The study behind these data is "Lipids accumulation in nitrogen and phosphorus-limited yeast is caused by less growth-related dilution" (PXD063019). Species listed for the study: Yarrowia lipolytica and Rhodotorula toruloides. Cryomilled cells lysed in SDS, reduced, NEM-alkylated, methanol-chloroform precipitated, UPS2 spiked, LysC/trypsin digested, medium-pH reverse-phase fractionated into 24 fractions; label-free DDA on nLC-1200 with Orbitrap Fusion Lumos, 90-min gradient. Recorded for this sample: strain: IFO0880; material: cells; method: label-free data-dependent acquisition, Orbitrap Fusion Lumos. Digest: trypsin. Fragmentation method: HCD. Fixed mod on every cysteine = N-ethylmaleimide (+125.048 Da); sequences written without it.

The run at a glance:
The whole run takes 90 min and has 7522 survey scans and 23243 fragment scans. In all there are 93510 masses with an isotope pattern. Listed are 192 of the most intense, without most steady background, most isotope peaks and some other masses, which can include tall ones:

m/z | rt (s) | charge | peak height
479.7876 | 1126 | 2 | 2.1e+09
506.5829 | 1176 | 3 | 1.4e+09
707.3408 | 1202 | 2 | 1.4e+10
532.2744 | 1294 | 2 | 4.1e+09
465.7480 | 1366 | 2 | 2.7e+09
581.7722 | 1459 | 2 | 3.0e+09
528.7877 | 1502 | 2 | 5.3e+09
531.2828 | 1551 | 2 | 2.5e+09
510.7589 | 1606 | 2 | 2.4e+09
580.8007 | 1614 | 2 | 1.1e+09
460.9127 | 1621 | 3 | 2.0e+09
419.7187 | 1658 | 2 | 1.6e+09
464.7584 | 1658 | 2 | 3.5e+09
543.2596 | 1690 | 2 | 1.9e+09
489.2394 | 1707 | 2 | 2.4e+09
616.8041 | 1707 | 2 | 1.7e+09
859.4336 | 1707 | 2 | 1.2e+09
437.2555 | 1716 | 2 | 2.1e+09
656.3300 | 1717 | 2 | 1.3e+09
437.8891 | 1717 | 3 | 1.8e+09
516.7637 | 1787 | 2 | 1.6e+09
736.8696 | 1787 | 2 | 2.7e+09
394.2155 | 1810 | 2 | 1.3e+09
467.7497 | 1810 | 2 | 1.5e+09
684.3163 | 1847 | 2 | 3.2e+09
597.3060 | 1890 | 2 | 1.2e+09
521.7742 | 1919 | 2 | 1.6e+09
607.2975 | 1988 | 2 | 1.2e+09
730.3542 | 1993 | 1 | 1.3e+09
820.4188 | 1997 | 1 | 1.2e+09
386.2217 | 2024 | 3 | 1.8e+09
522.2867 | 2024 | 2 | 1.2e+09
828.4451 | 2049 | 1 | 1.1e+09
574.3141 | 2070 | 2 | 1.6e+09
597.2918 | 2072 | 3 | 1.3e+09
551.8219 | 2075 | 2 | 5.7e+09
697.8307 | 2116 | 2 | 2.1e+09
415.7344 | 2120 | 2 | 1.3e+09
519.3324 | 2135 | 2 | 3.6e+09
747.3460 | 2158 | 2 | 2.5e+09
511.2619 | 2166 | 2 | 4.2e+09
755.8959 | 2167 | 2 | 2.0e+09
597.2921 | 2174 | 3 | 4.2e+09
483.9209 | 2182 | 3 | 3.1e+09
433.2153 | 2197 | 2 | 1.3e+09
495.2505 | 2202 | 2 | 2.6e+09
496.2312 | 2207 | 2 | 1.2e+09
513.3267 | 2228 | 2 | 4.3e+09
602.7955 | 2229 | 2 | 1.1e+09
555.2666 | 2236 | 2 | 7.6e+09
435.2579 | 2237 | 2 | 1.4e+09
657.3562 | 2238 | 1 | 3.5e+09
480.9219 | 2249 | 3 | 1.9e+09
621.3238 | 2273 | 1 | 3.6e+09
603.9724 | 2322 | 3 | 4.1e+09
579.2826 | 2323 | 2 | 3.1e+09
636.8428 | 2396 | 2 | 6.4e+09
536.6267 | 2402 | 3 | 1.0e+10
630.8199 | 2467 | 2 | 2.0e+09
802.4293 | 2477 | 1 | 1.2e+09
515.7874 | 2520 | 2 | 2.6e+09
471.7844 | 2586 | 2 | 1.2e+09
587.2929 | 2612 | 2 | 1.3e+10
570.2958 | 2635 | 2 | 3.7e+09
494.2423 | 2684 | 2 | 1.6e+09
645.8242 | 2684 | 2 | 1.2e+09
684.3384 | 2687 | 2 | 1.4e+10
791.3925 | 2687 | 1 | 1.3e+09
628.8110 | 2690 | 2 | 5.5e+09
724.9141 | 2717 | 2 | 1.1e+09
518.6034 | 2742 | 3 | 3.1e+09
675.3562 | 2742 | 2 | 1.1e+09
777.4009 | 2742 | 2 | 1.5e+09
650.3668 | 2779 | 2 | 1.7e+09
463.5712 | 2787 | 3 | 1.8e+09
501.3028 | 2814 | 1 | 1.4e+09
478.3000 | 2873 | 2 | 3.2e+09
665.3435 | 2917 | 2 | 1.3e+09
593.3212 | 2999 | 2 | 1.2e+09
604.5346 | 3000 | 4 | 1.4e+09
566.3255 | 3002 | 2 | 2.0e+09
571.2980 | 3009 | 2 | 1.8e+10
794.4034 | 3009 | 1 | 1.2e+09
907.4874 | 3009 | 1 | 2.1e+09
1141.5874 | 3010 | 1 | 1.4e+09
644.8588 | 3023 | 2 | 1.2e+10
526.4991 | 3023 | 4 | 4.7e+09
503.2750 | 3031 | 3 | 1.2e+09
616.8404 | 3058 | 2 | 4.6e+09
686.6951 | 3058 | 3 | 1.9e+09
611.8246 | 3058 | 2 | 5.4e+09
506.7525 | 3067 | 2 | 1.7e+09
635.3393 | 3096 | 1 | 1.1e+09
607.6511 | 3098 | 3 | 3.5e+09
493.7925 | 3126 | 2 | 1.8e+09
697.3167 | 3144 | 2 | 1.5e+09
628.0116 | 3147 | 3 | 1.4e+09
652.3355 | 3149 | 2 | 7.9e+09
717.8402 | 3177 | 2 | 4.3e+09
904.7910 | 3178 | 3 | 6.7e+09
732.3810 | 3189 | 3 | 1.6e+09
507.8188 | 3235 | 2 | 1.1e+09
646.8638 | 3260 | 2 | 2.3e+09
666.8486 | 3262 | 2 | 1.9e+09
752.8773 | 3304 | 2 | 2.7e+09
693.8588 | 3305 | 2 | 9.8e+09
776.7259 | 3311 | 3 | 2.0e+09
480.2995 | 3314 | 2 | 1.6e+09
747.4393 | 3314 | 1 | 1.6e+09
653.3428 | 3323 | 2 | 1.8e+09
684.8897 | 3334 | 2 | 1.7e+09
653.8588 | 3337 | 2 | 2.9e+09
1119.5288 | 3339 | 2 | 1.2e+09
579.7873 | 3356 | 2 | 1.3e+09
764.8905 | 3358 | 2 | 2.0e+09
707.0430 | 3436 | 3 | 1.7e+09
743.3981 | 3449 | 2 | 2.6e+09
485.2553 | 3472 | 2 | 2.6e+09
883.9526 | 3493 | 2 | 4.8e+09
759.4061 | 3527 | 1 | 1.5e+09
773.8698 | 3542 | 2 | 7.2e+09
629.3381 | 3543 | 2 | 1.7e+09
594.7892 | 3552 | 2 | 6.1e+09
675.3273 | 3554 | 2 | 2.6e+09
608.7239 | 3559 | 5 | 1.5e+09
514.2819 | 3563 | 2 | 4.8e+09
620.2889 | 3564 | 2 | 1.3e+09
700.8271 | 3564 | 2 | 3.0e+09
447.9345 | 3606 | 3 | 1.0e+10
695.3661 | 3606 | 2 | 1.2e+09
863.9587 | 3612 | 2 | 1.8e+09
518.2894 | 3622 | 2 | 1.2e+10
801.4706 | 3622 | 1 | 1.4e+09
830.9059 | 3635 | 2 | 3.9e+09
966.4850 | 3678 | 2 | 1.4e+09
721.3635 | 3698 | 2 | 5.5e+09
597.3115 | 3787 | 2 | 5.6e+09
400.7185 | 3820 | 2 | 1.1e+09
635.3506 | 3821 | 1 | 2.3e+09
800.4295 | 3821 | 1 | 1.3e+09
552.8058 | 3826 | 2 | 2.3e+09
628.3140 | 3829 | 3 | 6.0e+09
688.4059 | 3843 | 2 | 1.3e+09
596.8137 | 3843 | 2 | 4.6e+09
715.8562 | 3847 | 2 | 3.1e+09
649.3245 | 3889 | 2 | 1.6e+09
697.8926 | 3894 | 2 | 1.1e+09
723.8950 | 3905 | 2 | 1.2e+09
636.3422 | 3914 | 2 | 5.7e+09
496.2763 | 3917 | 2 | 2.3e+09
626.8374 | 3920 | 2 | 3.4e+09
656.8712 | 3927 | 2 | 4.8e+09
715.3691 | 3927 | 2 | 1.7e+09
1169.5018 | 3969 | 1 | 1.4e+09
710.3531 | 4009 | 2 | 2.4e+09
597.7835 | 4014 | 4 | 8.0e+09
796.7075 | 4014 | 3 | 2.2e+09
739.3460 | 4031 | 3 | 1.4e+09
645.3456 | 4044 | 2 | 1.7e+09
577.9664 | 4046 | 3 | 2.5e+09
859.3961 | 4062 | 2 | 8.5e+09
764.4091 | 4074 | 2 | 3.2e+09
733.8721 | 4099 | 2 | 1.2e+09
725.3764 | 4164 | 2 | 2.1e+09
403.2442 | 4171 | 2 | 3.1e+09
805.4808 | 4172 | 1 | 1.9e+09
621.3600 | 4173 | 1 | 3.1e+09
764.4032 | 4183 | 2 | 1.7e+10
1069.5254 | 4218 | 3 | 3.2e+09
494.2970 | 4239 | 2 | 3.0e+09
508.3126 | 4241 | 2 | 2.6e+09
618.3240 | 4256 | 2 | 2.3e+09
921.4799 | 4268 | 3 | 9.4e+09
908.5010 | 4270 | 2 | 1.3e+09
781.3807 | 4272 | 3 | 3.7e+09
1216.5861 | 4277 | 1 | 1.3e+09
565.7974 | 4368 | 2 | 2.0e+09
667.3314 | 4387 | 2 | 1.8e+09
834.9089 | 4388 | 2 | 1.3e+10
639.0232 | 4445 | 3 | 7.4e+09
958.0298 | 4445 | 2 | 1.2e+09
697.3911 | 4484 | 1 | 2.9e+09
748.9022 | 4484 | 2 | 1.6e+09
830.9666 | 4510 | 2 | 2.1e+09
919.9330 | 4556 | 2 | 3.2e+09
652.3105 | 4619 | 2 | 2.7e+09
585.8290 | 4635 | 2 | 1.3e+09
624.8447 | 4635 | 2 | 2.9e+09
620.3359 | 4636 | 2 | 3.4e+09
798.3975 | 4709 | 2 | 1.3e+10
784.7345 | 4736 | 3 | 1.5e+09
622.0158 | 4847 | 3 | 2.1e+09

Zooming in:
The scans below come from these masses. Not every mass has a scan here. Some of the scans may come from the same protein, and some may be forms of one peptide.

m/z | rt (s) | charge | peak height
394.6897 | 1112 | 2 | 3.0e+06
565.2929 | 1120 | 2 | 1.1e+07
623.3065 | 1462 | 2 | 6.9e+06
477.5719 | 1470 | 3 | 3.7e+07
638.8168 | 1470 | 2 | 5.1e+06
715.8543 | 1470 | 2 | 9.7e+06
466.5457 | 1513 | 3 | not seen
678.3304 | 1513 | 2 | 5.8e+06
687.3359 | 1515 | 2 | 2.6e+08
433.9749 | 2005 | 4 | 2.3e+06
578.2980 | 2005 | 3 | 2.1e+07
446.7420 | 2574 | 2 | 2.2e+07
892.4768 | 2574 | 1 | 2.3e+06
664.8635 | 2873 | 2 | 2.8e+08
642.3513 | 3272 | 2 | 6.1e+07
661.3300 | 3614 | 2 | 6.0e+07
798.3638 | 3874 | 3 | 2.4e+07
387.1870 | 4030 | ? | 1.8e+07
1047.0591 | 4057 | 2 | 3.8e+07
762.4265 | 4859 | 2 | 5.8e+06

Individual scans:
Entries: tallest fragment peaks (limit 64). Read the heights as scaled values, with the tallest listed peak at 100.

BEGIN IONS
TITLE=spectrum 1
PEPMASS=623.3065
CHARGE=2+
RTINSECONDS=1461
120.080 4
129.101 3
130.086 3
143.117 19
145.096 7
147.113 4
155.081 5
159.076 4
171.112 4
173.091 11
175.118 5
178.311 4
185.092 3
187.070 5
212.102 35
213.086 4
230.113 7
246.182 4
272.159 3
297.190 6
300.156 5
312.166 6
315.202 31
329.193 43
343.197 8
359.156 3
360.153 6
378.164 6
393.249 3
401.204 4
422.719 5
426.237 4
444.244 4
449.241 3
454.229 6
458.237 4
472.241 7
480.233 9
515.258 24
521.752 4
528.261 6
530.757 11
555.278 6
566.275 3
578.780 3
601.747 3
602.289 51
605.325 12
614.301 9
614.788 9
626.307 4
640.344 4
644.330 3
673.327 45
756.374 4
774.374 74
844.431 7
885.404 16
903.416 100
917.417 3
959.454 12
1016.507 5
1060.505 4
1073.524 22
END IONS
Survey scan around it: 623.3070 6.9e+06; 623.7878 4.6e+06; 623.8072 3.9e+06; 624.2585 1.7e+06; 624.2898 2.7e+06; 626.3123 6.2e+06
Top hit: ATGIETASGEPGR (confidence 0.99)
Source protein: Large ribosomal subunit protein uL11m (AAT19DRAFT_10161, A0A2T0A002)
Ion assignments:
| m/z | ion |
|---|---|
| 143.117 | GI-28 internal |
| 145.096 | a2 |
| 155.081 | b2-18 |
| 159.076 | TG internal |
| 171.112 | GI internal |
| 173.091 | b2 |
| 175.118 | y1 |
| 187.070 | GE internal |
| 212.102 | b3-18 |
| 230.113 | b3 |
| 272.159 | TGI internal |
| 300.156 | GIE internal |
| 312.166 | y3-17 |
| 315.202 | a4 |
| 329.193 | y3 |
| 343.197 | b4 |
| 401.204 | TGIE internal |
| 444.244 | a5 |
| 454.229 | b5-18 |
| 458.237 | y4 |
| 472.241 | b5 |
| 515.258 | y5 |
| 528.261 | y11-18(2+) |
| 555.278 | b6-18 |
| 578.780 | y12-18(2+) |
| 602.289 | y6 |
| 614.301 | prec-18(2+) |
| 614.788 | prec-17(2+) |
| 626.307 | b7-18 |
| 644.330 | b7 |
| 673.327 | y7 |
| 774.374 | y8 |
| 885.404 | y9-18 |
| 903.416 | y9 |
| 917.417 | b10 |
| 1016.507 | y10 |
| 1073.524 | y11 |

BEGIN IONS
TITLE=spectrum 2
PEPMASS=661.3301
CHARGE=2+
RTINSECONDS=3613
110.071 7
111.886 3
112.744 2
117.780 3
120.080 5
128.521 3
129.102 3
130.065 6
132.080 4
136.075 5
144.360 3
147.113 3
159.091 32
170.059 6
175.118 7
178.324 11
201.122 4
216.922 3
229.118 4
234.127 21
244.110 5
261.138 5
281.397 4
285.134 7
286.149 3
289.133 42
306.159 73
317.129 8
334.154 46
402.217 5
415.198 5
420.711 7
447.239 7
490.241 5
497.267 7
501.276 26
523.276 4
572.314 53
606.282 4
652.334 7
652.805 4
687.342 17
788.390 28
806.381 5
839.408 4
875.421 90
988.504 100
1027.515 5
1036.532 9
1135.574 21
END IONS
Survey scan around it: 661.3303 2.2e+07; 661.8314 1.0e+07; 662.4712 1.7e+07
Top hit: WFLSTDAPSAAR (confidence 0.99)
Source protein: BY PROTMAP: gi|342319308|gb|EGU11257.1| Nuclear pore complex protein [Rhodotorula glutinis ATCC 204091] (FGENESH: predicted gene_1.734, A0A0K3C7R5)
Ion assignments:
| m/z | ion |
|---|---|
| 120.080 | imm. F |
| 159.091 | imm. W |
| 175.118 | y1 |
| 201.122 | LS internal |
| 306.159 | a2 |
| 334.154 | b2 |
| 447.239 | b3 |
| 501.276 | y5 |
| 572.314 | y6 |
| 687.342 | y7 |
| 788.390 | y8 |
| 875.421 | y9 |
| 988.504 | y10 |
| 1135.574 | y11 |

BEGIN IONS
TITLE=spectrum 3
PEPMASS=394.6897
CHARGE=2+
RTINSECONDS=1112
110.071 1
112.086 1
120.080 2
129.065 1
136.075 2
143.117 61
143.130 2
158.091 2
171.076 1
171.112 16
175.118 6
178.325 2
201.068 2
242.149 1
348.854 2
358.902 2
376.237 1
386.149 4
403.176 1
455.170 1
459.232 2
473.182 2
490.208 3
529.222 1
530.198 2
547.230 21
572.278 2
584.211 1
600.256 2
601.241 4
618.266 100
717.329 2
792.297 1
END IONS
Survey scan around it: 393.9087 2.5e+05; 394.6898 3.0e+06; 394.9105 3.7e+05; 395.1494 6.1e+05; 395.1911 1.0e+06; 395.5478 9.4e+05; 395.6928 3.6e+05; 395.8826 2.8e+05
Top hit: AVAGSCR (confidence 0.99)
Source protein: Large ribosomal subunit protein uL11m (AAT19DRAFT_10161, A0A2T0A002)
Ion assignments:
| m/z | ion |
|---|---|
| 112.086 | imm. R-17 |
| 129.065 | AG internal |
| 143.117 | a2 |
| 158.091 | y1-17 |
| 171.112 | b2 |
| 175.118 | y1 |
| 242.149 | b3 |
| 386.149 | y2-17 |
| 403.176 | y2 |
| 473.182 | y3-17 |
| 490.208 | y3 |
| 529.222 | y4-18 |
| 530.198 | y4-17 |
| 547.230 | y4 |
| 600.256 | y5-18 |
| 601.241 | y5-17 |
| 618.266 | y5 |
| 717.329 | y6 |

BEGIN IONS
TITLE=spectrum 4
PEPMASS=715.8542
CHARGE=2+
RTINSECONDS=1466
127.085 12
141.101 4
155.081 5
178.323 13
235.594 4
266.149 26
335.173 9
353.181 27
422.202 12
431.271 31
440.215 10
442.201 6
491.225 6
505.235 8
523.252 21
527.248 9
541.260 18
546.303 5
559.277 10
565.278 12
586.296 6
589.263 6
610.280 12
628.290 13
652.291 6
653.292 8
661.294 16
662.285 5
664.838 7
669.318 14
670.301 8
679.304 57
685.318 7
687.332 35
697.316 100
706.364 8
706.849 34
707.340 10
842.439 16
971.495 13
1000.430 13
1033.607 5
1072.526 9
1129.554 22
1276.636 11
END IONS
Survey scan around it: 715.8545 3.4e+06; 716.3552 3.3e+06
Top hit: GPFGTEQPADQRK (confidence 0.99)
Source protein: a variant or close relative of BY PROTMAP: gi|342319308|gb|EGU11257.1| Nuclear pore complex protein [Rhodotorula glutinis ATCC 204091] (FGENESH: predicted gene_1.734, A0A0K3C7R5)
Ion assignments:
| m/z | ion |
|---|---|
| 127.085 | a2 |
| 155.081 | b2 |
| 431.271 | y3 |
| 442.201 | b5-18 |
| 546.303 | y4 |
| 565.278 | y10(2+) |
| 589.263 | b6 |
| 687.332 | y12(2+) |
| 706.849 | prec-18(2+) |
| 707.340 | prec-17(2+) |
| 842.439 | y7 |
| 971.495 | y8 |
| 1000.430 | b10 |
| 1072.526 | y9 |
| 1129.554 | y10 |
| 1276.636 | y11 |

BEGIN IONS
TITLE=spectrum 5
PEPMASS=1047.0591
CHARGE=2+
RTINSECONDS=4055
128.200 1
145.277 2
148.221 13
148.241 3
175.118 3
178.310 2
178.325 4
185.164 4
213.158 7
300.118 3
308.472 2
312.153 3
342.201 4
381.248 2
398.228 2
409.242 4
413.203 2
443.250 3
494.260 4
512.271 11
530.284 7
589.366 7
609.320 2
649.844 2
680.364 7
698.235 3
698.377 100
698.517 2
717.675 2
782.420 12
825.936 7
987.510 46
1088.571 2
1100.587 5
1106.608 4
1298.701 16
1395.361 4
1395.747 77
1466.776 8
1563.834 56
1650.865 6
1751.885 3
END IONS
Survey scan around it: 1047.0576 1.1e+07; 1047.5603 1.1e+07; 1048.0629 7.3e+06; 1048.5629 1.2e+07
Top hit: IVETSPAPPTIPEGDLSTLR (confidence 0.99)
Source protein: BY PROTMAP: gi|342319308|gb|EGU11257.1| Nuclear pore complex protein [Rhodotorula glutinis ATCC 204091] (FGENESH: predicted gene_1.734, A0A0K3C7R5)
Ion assignments:
| m/z | ion |
|---|---|
| 175.118 | y1 |
| 185.164 | a2 |
| 213.158 | b2 |
| 342.201 | b3 |
| 409.242 | PPTI internal |
| 443.250 | b4 |
| 512.271 | b5-18 |
| 530.284 | b5 |
| 589.366 | y5 |
| 609.320 | b6-18 |
| 649.844 | y12(2+) |
| 680.364 | b7-18 |
| 698.377 | b7 |
| 782.420 | y15(2+) |
| 825.936 | y16(2+) |
| 987.510 | y9 |
| 1100.587 | y10 |
| 1106.608 | b11 |
| 1298.701 | y12 |
| 1395.747 | y13 |
| 1466.776 | y14 |
| 1563.834 | y15 |
| 1650.865 | y16 |
| 1751.885 | y17 |

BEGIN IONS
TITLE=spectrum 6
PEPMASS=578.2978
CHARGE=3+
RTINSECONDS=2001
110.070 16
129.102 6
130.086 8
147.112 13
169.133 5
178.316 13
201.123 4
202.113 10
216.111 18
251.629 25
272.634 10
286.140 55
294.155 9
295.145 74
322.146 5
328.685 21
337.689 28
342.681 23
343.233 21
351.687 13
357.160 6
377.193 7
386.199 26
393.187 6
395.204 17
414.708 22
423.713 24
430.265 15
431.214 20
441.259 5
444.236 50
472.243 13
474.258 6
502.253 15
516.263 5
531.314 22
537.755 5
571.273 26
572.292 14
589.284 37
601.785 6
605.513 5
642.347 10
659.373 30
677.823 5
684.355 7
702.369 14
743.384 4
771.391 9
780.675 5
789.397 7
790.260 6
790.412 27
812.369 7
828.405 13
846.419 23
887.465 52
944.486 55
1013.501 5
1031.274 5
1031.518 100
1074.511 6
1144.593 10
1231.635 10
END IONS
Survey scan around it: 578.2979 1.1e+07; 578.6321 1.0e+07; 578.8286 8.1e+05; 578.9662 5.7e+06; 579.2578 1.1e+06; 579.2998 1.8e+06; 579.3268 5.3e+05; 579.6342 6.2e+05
Top hit: HGVHASISGPMQTSPVK (confidence 0.99)
Source protein: BY PROTMAP: gi|472584771|gb|EMS22346.1| protein transport protein SEC24 [Rhodosporidium toruloides NP11] gi|647401094|emb|CDR47063.1| RHTO0S13e05512g1_1 [Rhodosporidium toruloides] (FGENESH: predicted gene_18.115, A0A0K3CRF7)
Ion assignments:
| m/z | ion |
|---|---|
| 110.070 | imm. H |
| 129.102 | y1-18 |
| 130.086 | y1-17 |
| 147.112 | y1 |
| 201.123 | SI internal |
| 216.111 | b4(2+) |
| 251.629 | b5(2+) |
| 286.140 | b6-18(2+) |
| 294.155 | b3 |
| 295.145 | b6(2+) |
| 342.681 | b7-18(2+) |
| 343.233 | y3 |
| 351.687 | b7(2+) |
| 357.160 | PMQ internal |
| 386.199 | b8-18(2+) |
| 395.204 | b8(2+) |
| 414.708 | b9-18(2+) |
| 423.713 | b9(2+) |
| 430.265 | y4 |
| 431.214 | b4 |
| 444.236 | y8(2+) |
| 472.243 | b10(2+) |
| 474.258 | a5 |
| 502.253 | b5 |
| 516.263 | y10(2+) |
| 531.314 | y5 |
| 537.755 | b11(2+) |
| 571.273 | b6-18 |
| 572.292 | prec-18(3+) |
| 589.284 | b6 |
| 601.785 | b12(2+) |
| 642.347 | y6-17 |
| 659.373 | y6 |
| 684.355 | b7-18 |
| 702.369 | b7 |
| 771.391 | b8-18 |
| 789.397 | b8 |
| 790.412 | y7 |
| 828.405 | b9-18 |
| 846.419 | b9 |
| 887.465 | y8 |
| 944.486 | y9 |
| 1013.501 | y10-18 |
| 1031.518 | y10 |
| 1074.511 | b11 |
| 1144.593 | y11 |
| 1231.635 | y12 |

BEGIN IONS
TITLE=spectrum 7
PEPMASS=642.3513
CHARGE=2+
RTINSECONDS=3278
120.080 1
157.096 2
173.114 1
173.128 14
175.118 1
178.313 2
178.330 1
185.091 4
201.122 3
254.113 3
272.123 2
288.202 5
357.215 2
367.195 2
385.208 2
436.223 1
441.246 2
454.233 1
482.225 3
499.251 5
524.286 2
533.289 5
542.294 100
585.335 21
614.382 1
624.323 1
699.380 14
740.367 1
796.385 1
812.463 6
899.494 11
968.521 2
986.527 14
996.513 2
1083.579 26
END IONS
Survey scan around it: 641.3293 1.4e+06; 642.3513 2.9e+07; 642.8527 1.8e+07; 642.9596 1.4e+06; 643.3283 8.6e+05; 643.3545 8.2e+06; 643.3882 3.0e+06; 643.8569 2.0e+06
Top hit: SIPSSLNPAEIR (confidence 0.99)
Source protein: BY PROTMAP: gi|342319308|gb|EGU11257.1| Nuclear pore complex protein [Rhodotorula glutinis ATCC 204091] (FGENESH: predicted gene_1.734, A0A0K3C7R5)
Ion assignments:
| m/z | ion |
|---|---|
| 157.096 | PS-28 internal |
| 173.128 | a2 |
| 175.118 | y1 |
| 185.091 | PS internal |
| 201.122 | b2 |
| 254.113 | PSS-18 internal |
| 272.123 | PSS internal |
| 288.202 | y2 |
| 357.215 | a4 |
| 367.195 | b4-18 |
| 385.208 | b4 |
| 441.246 | y8-18(2+) |
| 454.233 | b5-18 |
| 499.251 | PSSLN internal |
| 533.289 | y10-18(2+) |
| 542.294 | y10(2+) |
| 812.463 | y7 |
| 899.494 | y8 |
| 968.521 | y9-18 |
| 986.527 | y9 |
| 996.513 | b10 |
| 1083.579 | y10 |

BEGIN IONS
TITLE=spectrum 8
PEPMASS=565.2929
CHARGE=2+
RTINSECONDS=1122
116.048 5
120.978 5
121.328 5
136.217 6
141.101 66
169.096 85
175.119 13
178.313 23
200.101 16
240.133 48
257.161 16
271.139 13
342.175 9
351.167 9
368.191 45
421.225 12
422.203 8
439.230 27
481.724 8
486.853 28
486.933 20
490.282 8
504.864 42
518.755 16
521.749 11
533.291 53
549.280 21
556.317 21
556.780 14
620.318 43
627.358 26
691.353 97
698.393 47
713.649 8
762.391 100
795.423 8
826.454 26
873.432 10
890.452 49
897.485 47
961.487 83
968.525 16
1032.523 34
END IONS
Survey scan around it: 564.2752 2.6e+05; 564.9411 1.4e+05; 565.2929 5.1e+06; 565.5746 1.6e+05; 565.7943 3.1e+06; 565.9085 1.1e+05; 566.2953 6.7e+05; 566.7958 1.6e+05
Top hit: PAAQAAAQM[Oxidation]VR (confidence 0.99)
Source protein: Large ribosomal subunit protein uL11m (AAT19DRAFT_10161, A0A2T0A002)
Ion assignments:
| m/z | ion |
|---|---|
| 141.101 | a2 |
| 169.096 | b2 |
| 175.119 | y1 |
| 200.101 | AQ internal |
| 240.133 | b3 |
| 257.161 | y2-17 |
| 271.139 | AAQ internal |
| 342.175 | AAQA internal |
| 351.167 | b4-17 |
| 368.191 | b4 |
| 421.225 | y3 |
| 422.203 | b5-17 |
| 439.230 | b5 |
| 533.291 | prec-64(2+) |
| 549.280 | y4 |
| 556.317 | y5-64 |
| 556.780 | prec-17(2+) |
| 620.318 | y5 |
| 627.358 | y6-64 |
| 691.353 | y6 |
| 698.393 | y7-64 |
| 762.391 | y7 |
| 826.454 | y8-64 |
| 890.452 | y8 |
| 897.485 | y9-64 |
| 961.487 | y9 |
| 968.525 | y10-64 |
| 1032.523 | y10 |

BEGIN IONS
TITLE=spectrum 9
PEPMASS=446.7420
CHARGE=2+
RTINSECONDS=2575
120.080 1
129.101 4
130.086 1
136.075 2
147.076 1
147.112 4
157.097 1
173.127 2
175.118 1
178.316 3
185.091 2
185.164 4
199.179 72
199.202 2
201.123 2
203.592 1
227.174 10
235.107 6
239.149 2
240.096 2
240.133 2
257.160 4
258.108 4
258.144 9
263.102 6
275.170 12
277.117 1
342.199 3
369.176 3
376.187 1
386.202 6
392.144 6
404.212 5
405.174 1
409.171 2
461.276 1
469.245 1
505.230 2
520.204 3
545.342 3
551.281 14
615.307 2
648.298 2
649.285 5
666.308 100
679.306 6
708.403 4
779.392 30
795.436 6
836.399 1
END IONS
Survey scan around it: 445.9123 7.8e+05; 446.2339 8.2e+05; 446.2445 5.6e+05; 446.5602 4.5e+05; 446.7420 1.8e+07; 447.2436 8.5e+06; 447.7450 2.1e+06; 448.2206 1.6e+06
Top hit: LIDFEQK (confidence 0.99)
Source protein: Nucleus protein (AAT19DRAFT_16226, A0A2T0A645)
Ion assignments:
| m/z | ion |
|---|---|
| 120.080 | imm. F |
| 129.101 | y1-18 |
| 130.086 | y1-17 |
| 147.112 | y1 |
| 199.179 | a2 |
| 227.174 | b2 |
| 235.107 | DF-28 internal |
| 240.096 | EQ-18 internal |
| 257.160 | y2-18 |
| 258.108 | EQ internal |
| 258.144 | y2-17 |
| 263.102 | DF internal |
| 275.170 | y2 |
| 277.117 | FE internal |
| 342.199 | b3 |
| 376.187 | IDF internal |
| 386.202 | y3-18 |
| 392.144 | DFE internal |
| 404.212 | y3 |
| 405.174 | FEQ internal |
| 505.230 | IDFE internal |
| 520.204 | DFEQ internal |
| 551.281 | y4 |
| 648.298 | y5-18 |
| 649.285 | y5-17 |
| 666.308 | y5 |
| 779.392 | y6 |

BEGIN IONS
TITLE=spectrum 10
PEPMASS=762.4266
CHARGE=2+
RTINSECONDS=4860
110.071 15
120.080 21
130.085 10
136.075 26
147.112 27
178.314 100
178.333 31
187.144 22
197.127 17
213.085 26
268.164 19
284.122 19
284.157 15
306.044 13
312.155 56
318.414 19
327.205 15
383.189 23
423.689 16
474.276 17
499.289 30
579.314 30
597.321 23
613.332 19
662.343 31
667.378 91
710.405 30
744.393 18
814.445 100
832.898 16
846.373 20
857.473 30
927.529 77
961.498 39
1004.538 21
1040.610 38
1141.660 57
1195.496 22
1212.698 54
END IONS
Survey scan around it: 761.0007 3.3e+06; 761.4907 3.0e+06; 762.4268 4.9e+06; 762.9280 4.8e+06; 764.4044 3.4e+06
Top hit: DPVATLLFPAPASPK (confidence 0.99)
Source protein: Inner centromere protein ARK-binding domain-containing protein (FGENESH: predicted gene_2.150, A0A0K3C9C2)
Ion assignments:
| m/z | ion |
|---|---|
| 120.080 | imm. F |
| 130.085 | y1-17 |
| 147.112 | y1 |
| 197.127 | PV internal |
| 213.085 | b2 |
| 268.164 | PVA internal |
| 284.157 | a3 |
| 312.155 | b3 |
| 383.189 | b4 |
| 499.289 | y5 |
| 579.314 | b6-18 |
| 597.321 | b6 |
| 667.378 | y7 |
| 710.405 | b7 |
| 814.445 | y8 |
| 857.473 | b8 |
| 927.529 | y9 |
| 1040.610 | y10 |
| 1141.660 | y11 |
| 1212.698 | y12 |

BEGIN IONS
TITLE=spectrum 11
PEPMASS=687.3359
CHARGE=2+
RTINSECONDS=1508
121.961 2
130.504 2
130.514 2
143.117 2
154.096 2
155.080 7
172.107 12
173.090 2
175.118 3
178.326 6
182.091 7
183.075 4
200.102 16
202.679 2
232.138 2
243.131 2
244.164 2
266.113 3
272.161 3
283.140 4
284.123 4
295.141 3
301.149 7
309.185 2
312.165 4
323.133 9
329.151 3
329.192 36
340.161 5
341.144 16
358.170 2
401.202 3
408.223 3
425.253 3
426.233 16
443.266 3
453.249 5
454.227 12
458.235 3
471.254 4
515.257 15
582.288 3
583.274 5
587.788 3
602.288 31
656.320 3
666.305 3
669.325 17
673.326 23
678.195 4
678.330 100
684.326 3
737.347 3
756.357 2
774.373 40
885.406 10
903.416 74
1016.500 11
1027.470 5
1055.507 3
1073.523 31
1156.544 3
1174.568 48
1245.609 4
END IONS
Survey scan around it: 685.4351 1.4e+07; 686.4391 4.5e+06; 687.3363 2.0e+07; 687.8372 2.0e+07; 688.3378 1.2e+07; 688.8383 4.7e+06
Compared with scan 1, this peptide measures about 128.06 Da heavier. The peaks in common include scan 1's y4, y5, y6, y7, y8, y9, y10 and y11. Moved by the same mass: that scan's b2 to 301.149 (b3 here), b3 to 358.170 (b4 here), b4 to 471.254 (b5 here).
Top hit: QATGIETASGEPGR (confidence 0.99)
Source protein: Large ribosomal subunit protein uL11m (AAT19DRAFT_10161, A0A2T0A002)
Ion assignments:
| m/z | ion |
|---|---|
| 155.080 | PG internal |
| 172.107 | a2 |
| 173.090 | AT internal |
| 175.118 | y1 |
| 182.091 | b2-18 |
| 183.075 | b2-17 |
| 200.102 | b2 |
| 232.138 | y2 |
| 272.161 | TGI internal |
| 283.140 | b3-18 |
| 284.123 | b3-17 |
| 301.149 | b3 |
| 312.165 | y3-17 |
| 329.192 | y3 |
| 340.161 | b4-18 |
| 341.144 | b4-17 |
| 358.170 | b4 |
| 401.202 | TGIE internal |
| 453.249 | b5-18 |
| 454.227 | b5-17 |
| 458.235 | y4 |
| 471.254 | b5 |
| 515.257 | y5 |
| 582.288 | b6-18 |
| 583.274 | b6-17 |
| 587.788 | y12(2+) |
| 602.288 | y6 |
| 673.326 | y7 |
| 678.330 | prec-18(2+) |
| 684.326 | b7-17 |
| 756.357 | y8-18 |
| 774.373 | y8 |
| 885.406 | y9-18 |
| 903.416 | y9 |
| 1016.500 | y10 |
| 1027.470 | b11-18 |
| 1055.507 | y11-18 |
| 1073.523 | y11 |
| 1174.568 | y12 |
| 1245.609 | y13 |

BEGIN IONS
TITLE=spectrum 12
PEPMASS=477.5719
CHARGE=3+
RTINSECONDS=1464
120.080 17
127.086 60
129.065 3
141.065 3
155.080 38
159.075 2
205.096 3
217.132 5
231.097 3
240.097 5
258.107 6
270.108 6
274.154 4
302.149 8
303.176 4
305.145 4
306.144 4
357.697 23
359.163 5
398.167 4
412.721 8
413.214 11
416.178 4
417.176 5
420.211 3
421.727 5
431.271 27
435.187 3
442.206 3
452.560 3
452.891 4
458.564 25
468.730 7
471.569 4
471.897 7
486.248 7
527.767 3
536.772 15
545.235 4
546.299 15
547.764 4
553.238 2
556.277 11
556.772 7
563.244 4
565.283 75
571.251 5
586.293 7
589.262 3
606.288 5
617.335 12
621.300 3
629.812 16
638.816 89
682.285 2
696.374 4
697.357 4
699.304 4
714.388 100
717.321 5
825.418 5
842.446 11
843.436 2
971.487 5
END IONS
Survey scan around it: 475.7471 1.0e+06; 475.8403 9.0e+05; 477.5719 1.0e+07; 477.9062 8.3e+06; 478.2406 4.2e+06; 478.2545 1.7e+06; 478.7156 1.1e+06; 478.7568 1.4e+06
The same neutral mass as scan 4, in a different charge state and at about the same time. Shared peaks include that scan's b2, b6, y3, y4, y7, y8 and y10(2+).
Top hit: GPFGTEQPADQRK (confidence 0.99)
Source protein: a variant or close relative of BY PROTMAP: gi|342319308|gb|EGU11257.1| Nuclear pore complex protein [Rhodotorula glutinis ATCC 204091] (FGENESH: predicted gene_1.734, A0A0K3C7R5)
Ion assignments:
| m/z | ion |
|---|---|
| 120.080 | imm. F |
| 127.086 | a2 |
| 141.065 | GT-18 internal |
| 155.080 | b2 |
| 159.075 | GT internal |
| 205.096 | FG internal |
| 231.097 | TE internal |
| 240.097 | EQ-18 internal |
| 258.107 | EQ internal |
| 274.154 | a3 |
| 302.149 | b3 |
| 306.144 | FGT internal |
| 357.697 | y6(2+) |
| 412.721 | y7-18(2+) |
| 413.214 | y7-17(2+) |
| 416.178 | GTEQ internal |
| 421.727 | y7(2+) |
| 431.271 | y3 |
| 435.187 | FGTE internal |
| 442.206 | b5-18 |
| 458.564 | y12(3+) |
| 471.569 | prec-18(3+) |
| 471.897 | prec-17(3+) |
| 486.248 | y8(2+) |
| 527.767 | y9-18(2+) |
| 536.772 | y9(2+) |
| 546.299 | y4 |
| 556.277 | y10-18(2+) |
| 556.772 | y10-17(2+) |
| 565.283 | y10(2+) |
| 571.251 | b6-18 |
| 589.262 | b6 |
| 617.335 | y5 |
| 629.812 | y11-18(2+) |
| 638.816 | y11(2+) |
| 696.374 | y6-18 |
| 697.357 | y6-17 |
| 699.304 | b7-18 |
| 714.388 | y6 |
| 717.321 | b7 |
| 825.418 | y7-17 |
| 842.446 | y7 |
| 971.487 | y8 |

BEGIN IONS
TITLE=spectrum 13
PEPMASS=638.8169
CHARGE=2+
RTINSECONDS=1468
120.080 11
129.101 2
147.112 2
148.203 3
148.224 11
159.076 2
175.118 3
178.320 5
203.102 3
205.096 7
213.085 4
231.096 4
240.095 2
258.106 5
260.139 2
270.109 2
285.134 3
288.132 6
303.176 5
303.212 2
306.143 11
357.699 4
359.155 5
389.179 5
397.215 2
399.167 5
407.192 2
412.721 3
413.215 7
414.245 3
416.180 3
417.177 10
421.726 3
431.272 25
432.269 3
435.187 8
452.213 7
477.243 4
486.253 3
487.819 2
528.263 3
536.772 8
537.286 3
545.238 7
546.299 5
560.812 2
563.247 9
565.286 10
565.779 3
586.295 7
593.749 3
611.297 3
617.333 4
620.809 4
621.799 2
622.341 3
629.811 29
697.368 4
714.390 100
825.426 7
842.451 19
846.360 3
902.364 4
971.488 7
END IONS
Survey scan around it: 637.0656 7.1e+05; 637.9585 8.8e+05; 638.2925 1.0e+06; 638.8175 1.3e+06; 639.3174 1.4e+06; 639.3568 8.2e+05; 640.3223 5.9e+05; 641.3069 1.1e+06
Relative to scan 4, the neutral mass is about 154.07 Da lighter. The two peak together, so the shorter may have broken off the longer in the ion source. Recurring here: that scan's y3, y4, y7, y8 and y10(2+). Moved by the same mass: that scan's b6 to 435.187 (b4 here), b10 to 846.360 (b8 here).
Top hit: FGTEQPADQRK (confidence 0.99)
Source protein: a variant or close relative of BY PROTMAP: gi|342319308|gb|EGU11257.1| Nuclear pore complex protein [Rhodotorula glutinis ATCC 204091] (FGENESH: predicted gene_1.734, A0A0K3C7R5)
Ion assignments:
| m/z | ion |
|---|---|
| 120.080 | imm. F |
| 129.101 | y1-18 |
| 147.112 | y1 |
| 159.076 | GT internal |
| 203.102 | TE-28 internal |
| 205.096 | b2 |
| 213.085 | TE-18 internal |
| 231.096 | TE internal |
| 240.095 | EQ-18 internal |
| 258.106 | EQ internal |
| 288.132 | b3-18 |
| 303.212 | y2 |
| 306.143 | b3 |
| 357.699 | y6(2+) |
| 359.155 | TEQ internal |
| 407.192 | a4 |
| 412.721 | y7-18(2+) |
| 413.215 | y7-17(2+) |
| 414.245 | y3-17 |
| 416.180 | GTEQ internal |
| 417.177 | b4-18 |
| 421.726 | y7(2+) |
| 431.272 | y3 |
| 435.187 | b4 |
| 477.243 | y8-18(2+) |
| 486.253 | y8(2+) |
| 528.263 | y9-17(2+) |
| 536.772 | y9(2+) |
| 545.238 | b5-18 |
| 546.299 | y4 |
| 563.247 | b5 |
| 565.286 | y10(2+) |
| 617.333 | y5 |
| 629.811 | prec-18(2+) |
| 697.368 | y6-17 |
| 714.390 | y6 |
| 825.426 | y7-17 |
| 842.451 | y7 |
| 846.360 | b8 |
| 971.488 | y8 |

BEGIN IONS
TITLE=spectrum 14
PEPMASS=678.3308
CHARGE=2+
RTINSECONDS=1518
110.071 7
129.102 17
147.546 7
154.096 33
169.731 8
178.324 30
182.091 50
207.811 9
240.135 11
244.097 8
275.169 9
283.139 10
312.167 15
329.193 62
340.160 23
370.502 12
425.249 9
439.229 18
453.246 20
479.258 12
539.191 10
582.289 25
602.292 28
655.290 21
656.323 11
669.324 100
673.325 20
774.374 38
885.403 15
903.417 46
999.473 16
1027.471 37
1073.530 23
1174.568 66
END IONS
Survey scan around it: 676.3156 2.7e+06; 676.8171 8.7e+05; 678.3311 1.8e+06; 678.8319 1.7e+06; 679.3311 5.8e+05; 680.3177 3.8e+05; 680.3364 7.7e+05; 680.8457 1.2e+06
Top hit: QAT[Dehydrated]GIETASGEPGR (confidence 0.30)
Source protein: Large ribosomal subunit protein uL11m (AAT19DRAFT_10161, A0A2T0A002), if the peptide is right
Ion assignments:
| m/z | ion |
|---|---|
| 182.091 | b2-18 |
| 283.139 | b3 |
| 312.167 | y3-17 |
| 329.193 | y3 |
| 340.160 | b4 |
| 425.249 | a5 |
| 453.246 | b5 |
| 582.289 | b6 |
| 602.292 | y6 |
| 669.324 | prec-18(2+) |
| 673.325 | y7 |
| 774.374 | y8 |
| 885.403 | y9-18 |
| 903.417 | y9 |
| 999.473 | y10-17 |
| 1027.471 | b11 |
| 1073.530 | y11 |

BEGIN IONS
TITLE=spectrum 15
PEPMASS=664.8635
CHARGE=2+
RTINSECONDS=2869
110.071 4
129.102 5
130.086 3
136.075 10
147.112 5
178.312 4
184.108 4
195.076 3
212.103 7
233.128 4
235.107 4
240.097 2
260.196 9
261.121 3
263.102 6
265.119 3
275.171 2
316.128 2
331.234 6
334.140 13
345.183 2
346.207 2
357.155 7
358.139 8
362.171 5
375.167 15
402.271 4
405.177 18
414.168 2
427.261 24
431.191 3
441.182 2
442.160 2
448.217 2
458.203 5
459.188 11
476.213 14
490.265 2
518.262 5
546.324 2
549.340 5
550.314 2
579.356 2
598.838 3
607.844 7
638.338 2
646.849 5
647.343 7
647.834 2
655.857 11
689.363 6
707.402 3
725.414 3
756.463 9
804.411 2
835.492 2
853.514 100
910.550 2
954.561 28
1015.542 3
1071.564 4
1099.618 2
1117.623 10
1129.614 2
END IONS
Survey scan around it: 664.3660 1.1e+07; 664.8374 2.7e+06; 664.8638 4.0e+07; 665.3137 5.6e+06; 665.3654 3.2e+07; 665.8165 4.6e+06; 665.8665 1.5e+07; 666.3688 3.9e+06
Top hit: NPYTPPLTVAQK (confidence 0.99)
Source protein: BY PROTMAP: gi|342319308|gb|EGU11257.1| Nuclear pore complex protein [Rhodotorula glutinis ATCC 204091] (FGENESH: predicted gene_1.734, A0A0K3C7R5)
Ion assignments:
| m/z | ion |
|---|---|
| 129.102 | y1-18 |
| 130.086 | y1-17 |
| 136.075 | imm. Y |
| 147.112 | y1 |
| 184.108 | a2 |
| 195.076 | b2-17 |
| 212.103 | b2 |
| 233.128 | PY-28 internal |
| 261.121 | PY internal |
| 265.119 | YT internal |
| 275.171 | y2 |
| 346.207 | y3 |
| 357.155 | b3-18 |
| 358.139 | b3-17 |
| 362.171 | PYT internal |
| 375.167 | b3 |
| 427.261 | y8(2+) |
| 448.217 | a4 |
| 458.203 | b4-18 |
| 459.188 | b4-17 |
| 476.213 | b4 |
| 546.324 | y5 |
| 550.314 | y10-18(2+) |
| 598.838 | y11-18(2+) |
| 607.844 | y11(2+) |
| 655.857 | prec-18(2+) |
| 756.463 | y7 |
| 853.514 | y8 |
| 954.561 | y9 |
| 1099.618 | y10-18 |
| 1117.623 | y10 |

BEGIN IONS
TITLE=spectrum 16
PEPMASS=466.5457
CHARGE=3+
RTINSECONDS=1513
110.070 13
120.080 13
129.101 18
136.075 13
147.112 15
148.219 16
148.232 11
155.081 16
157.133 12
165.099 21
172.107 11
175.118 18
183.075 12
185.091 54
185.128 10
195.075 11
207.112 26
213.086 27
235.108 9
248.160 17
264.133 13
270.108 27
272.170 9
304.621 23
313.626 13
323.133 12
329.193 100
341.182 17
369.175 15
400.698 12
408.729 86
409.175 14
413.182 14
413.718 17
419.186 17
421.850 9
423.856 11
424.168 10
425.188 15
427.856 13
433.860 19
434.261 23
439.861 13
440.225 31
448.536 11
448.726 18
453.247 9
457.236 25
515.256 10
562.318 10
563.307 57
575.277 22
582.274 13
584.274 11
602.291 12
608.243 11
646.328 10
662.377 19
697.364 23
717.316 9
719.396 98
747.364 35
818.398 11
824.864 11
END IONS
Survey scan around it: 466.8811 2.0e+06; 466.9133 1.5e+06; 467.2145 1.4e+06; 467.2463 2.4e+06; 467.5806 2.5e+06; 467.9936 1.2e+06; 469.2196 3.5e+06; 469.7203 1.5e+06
Top hit: not identified

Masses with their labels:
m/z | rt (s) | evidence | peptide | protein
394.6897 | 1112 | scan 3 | AVAGSCR | Large ribosomal subunit protein uL11m (A0A2T0A002)
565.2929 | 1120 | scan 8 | PAAQAAAQM[Oxidation]VR | Large ribosomal subunit protein uL11m (A0A2T0A002)
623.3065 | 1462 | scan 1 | ATGIETASGEPGR | Large ribosomal subunit protein uL11m (A0A2T0A002)
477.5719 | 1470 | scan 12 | GPFGTEQPADQRK | a variant or close relative of BY PROTMAP: gi|342319308|gb|EGU11257.1| Nuclear pore complex protein [Rhodotorula glutinis ATCC 204091] (A0A0K3C7R5)
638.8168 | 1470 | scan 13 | FGTEQPADQRK | a variant or close relative of BY PROTMAP: gi|342319308|gb|EGU11257.1| Nuclear pore complex protein [Rhodotorula glutinis ATCC 204091] (A0A0K3C7R5)
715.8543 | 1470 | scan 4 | GPFGTEQPADQRK | a variant or close relative of BY PROTMAP: gi|342319308|gb|EGU11257.1| Nuclear pore complex protein [Rhodotorula glutinis ATCC 204091] (A0A0K3C7R5)
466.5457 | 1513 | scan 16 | unknown | -
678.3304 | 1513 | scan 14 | QAT[Dehydrated]GIETASGEPGR (only a guess) | Large ribosomal subunit protein uL11m (A0A2T0A002), if the peptide is right
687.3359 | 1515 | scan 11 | QATGIETASGEPGR | Large ribosomal subunit protein uL11m (A0A2T0A002)
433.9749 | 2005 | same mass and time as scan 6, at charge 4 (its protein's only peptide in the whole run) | HGVHASISGPMQTSPVK | BY PROTMAP: gi|472584771|gb|EMS22346.1| protein transport protein SEC24 [Rhodosporidium toruloides NP11] gi|647401094|emb|CDR47063.1| RHTO0S13e05512g1_1 [Rhodosporidium toruloides] (A0A0K3CRF7) (rests on one peptide)
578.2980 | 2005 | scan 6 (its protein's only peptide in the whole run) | HGVHASISGPMQTSPVK | BY PROTMAP: gi|472584771|gb|EMS22346.1| protein transport protein SEC24 [Rhodosporidium toruloides NP11] gi|647401094|emb|CDR47063.1| RHTO0S13e05512g1_1 [Rhodosporidium toruloides] (A0A0K3CRF7) (rests on one peptide)
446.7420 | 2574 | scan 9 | LIDFEQK | Nucleus protein (A0A2T0A645)
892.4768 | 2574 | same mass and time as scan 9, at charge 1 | LIDFEQK | Nucleus protein (A0A2T0A645)
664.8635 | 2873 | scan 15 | NPYTPPLTVAQK | BY PROTMAP: gi|342319308|gb|EGU11257.1| Nuclear pore complex protein [Rhodotorula glutinis ATCC 204091] (A0A0K3C7R5)
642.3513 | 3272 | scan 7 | SIPSSLNPAEIR | BY PROTMAP: gi|342319308|gb|EGU11257.1| Nuclear pore complex protein [Rhodotorula glutinis ATCC 204091] (A0A0K3C7R5)
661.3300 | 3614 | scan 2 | WFLSTDAPSAAR | BY PROTMAP: gi|342319308|gb|EGU11257.1| Nuclear pore complex protein [Rhodotorula glutinis ATCC 204091] (A0A0K3C7R5)
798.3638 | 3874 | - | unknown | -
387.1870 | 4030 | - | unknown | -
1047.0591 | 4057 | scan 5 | IVETSPAPPTIPEGDLSTLR | BY PROTMAP: gi|342319308|gb|EGU11257.1| Nuclear pore complex protein [Rhodotorula glutinis ATCC 204091] (A0A0K3C7R5)
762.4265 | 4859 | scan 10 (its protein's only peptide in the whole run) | DPVATLLFPAPASPK | Inner centromere protein ARK-binding domain-containing protein (A0A0K3C9C2) (rests on one peptide)

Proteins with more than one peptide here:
- Scans 1, 3, 8 and 11: 4 peptides of Large ribosomal subunit protein uL11m (AAT19DRAFT_10161, A0A2T0A002). These scans cover residues 4-14, 127-140 and 176-182 of its 190 residues. Scan 14 may belong here too.
- Scans 2, 4, 5, 7, 12, 13 and 15: 6 peptides of BY PROTMAP: gi|342319308|gb|EGU11257.1| Nuclear pore complex protein [Rhodotorula glutinis ATCC 204091] (FGENESH: predicted gene_1.734, A0A0K3C7R5) or of its close relatives.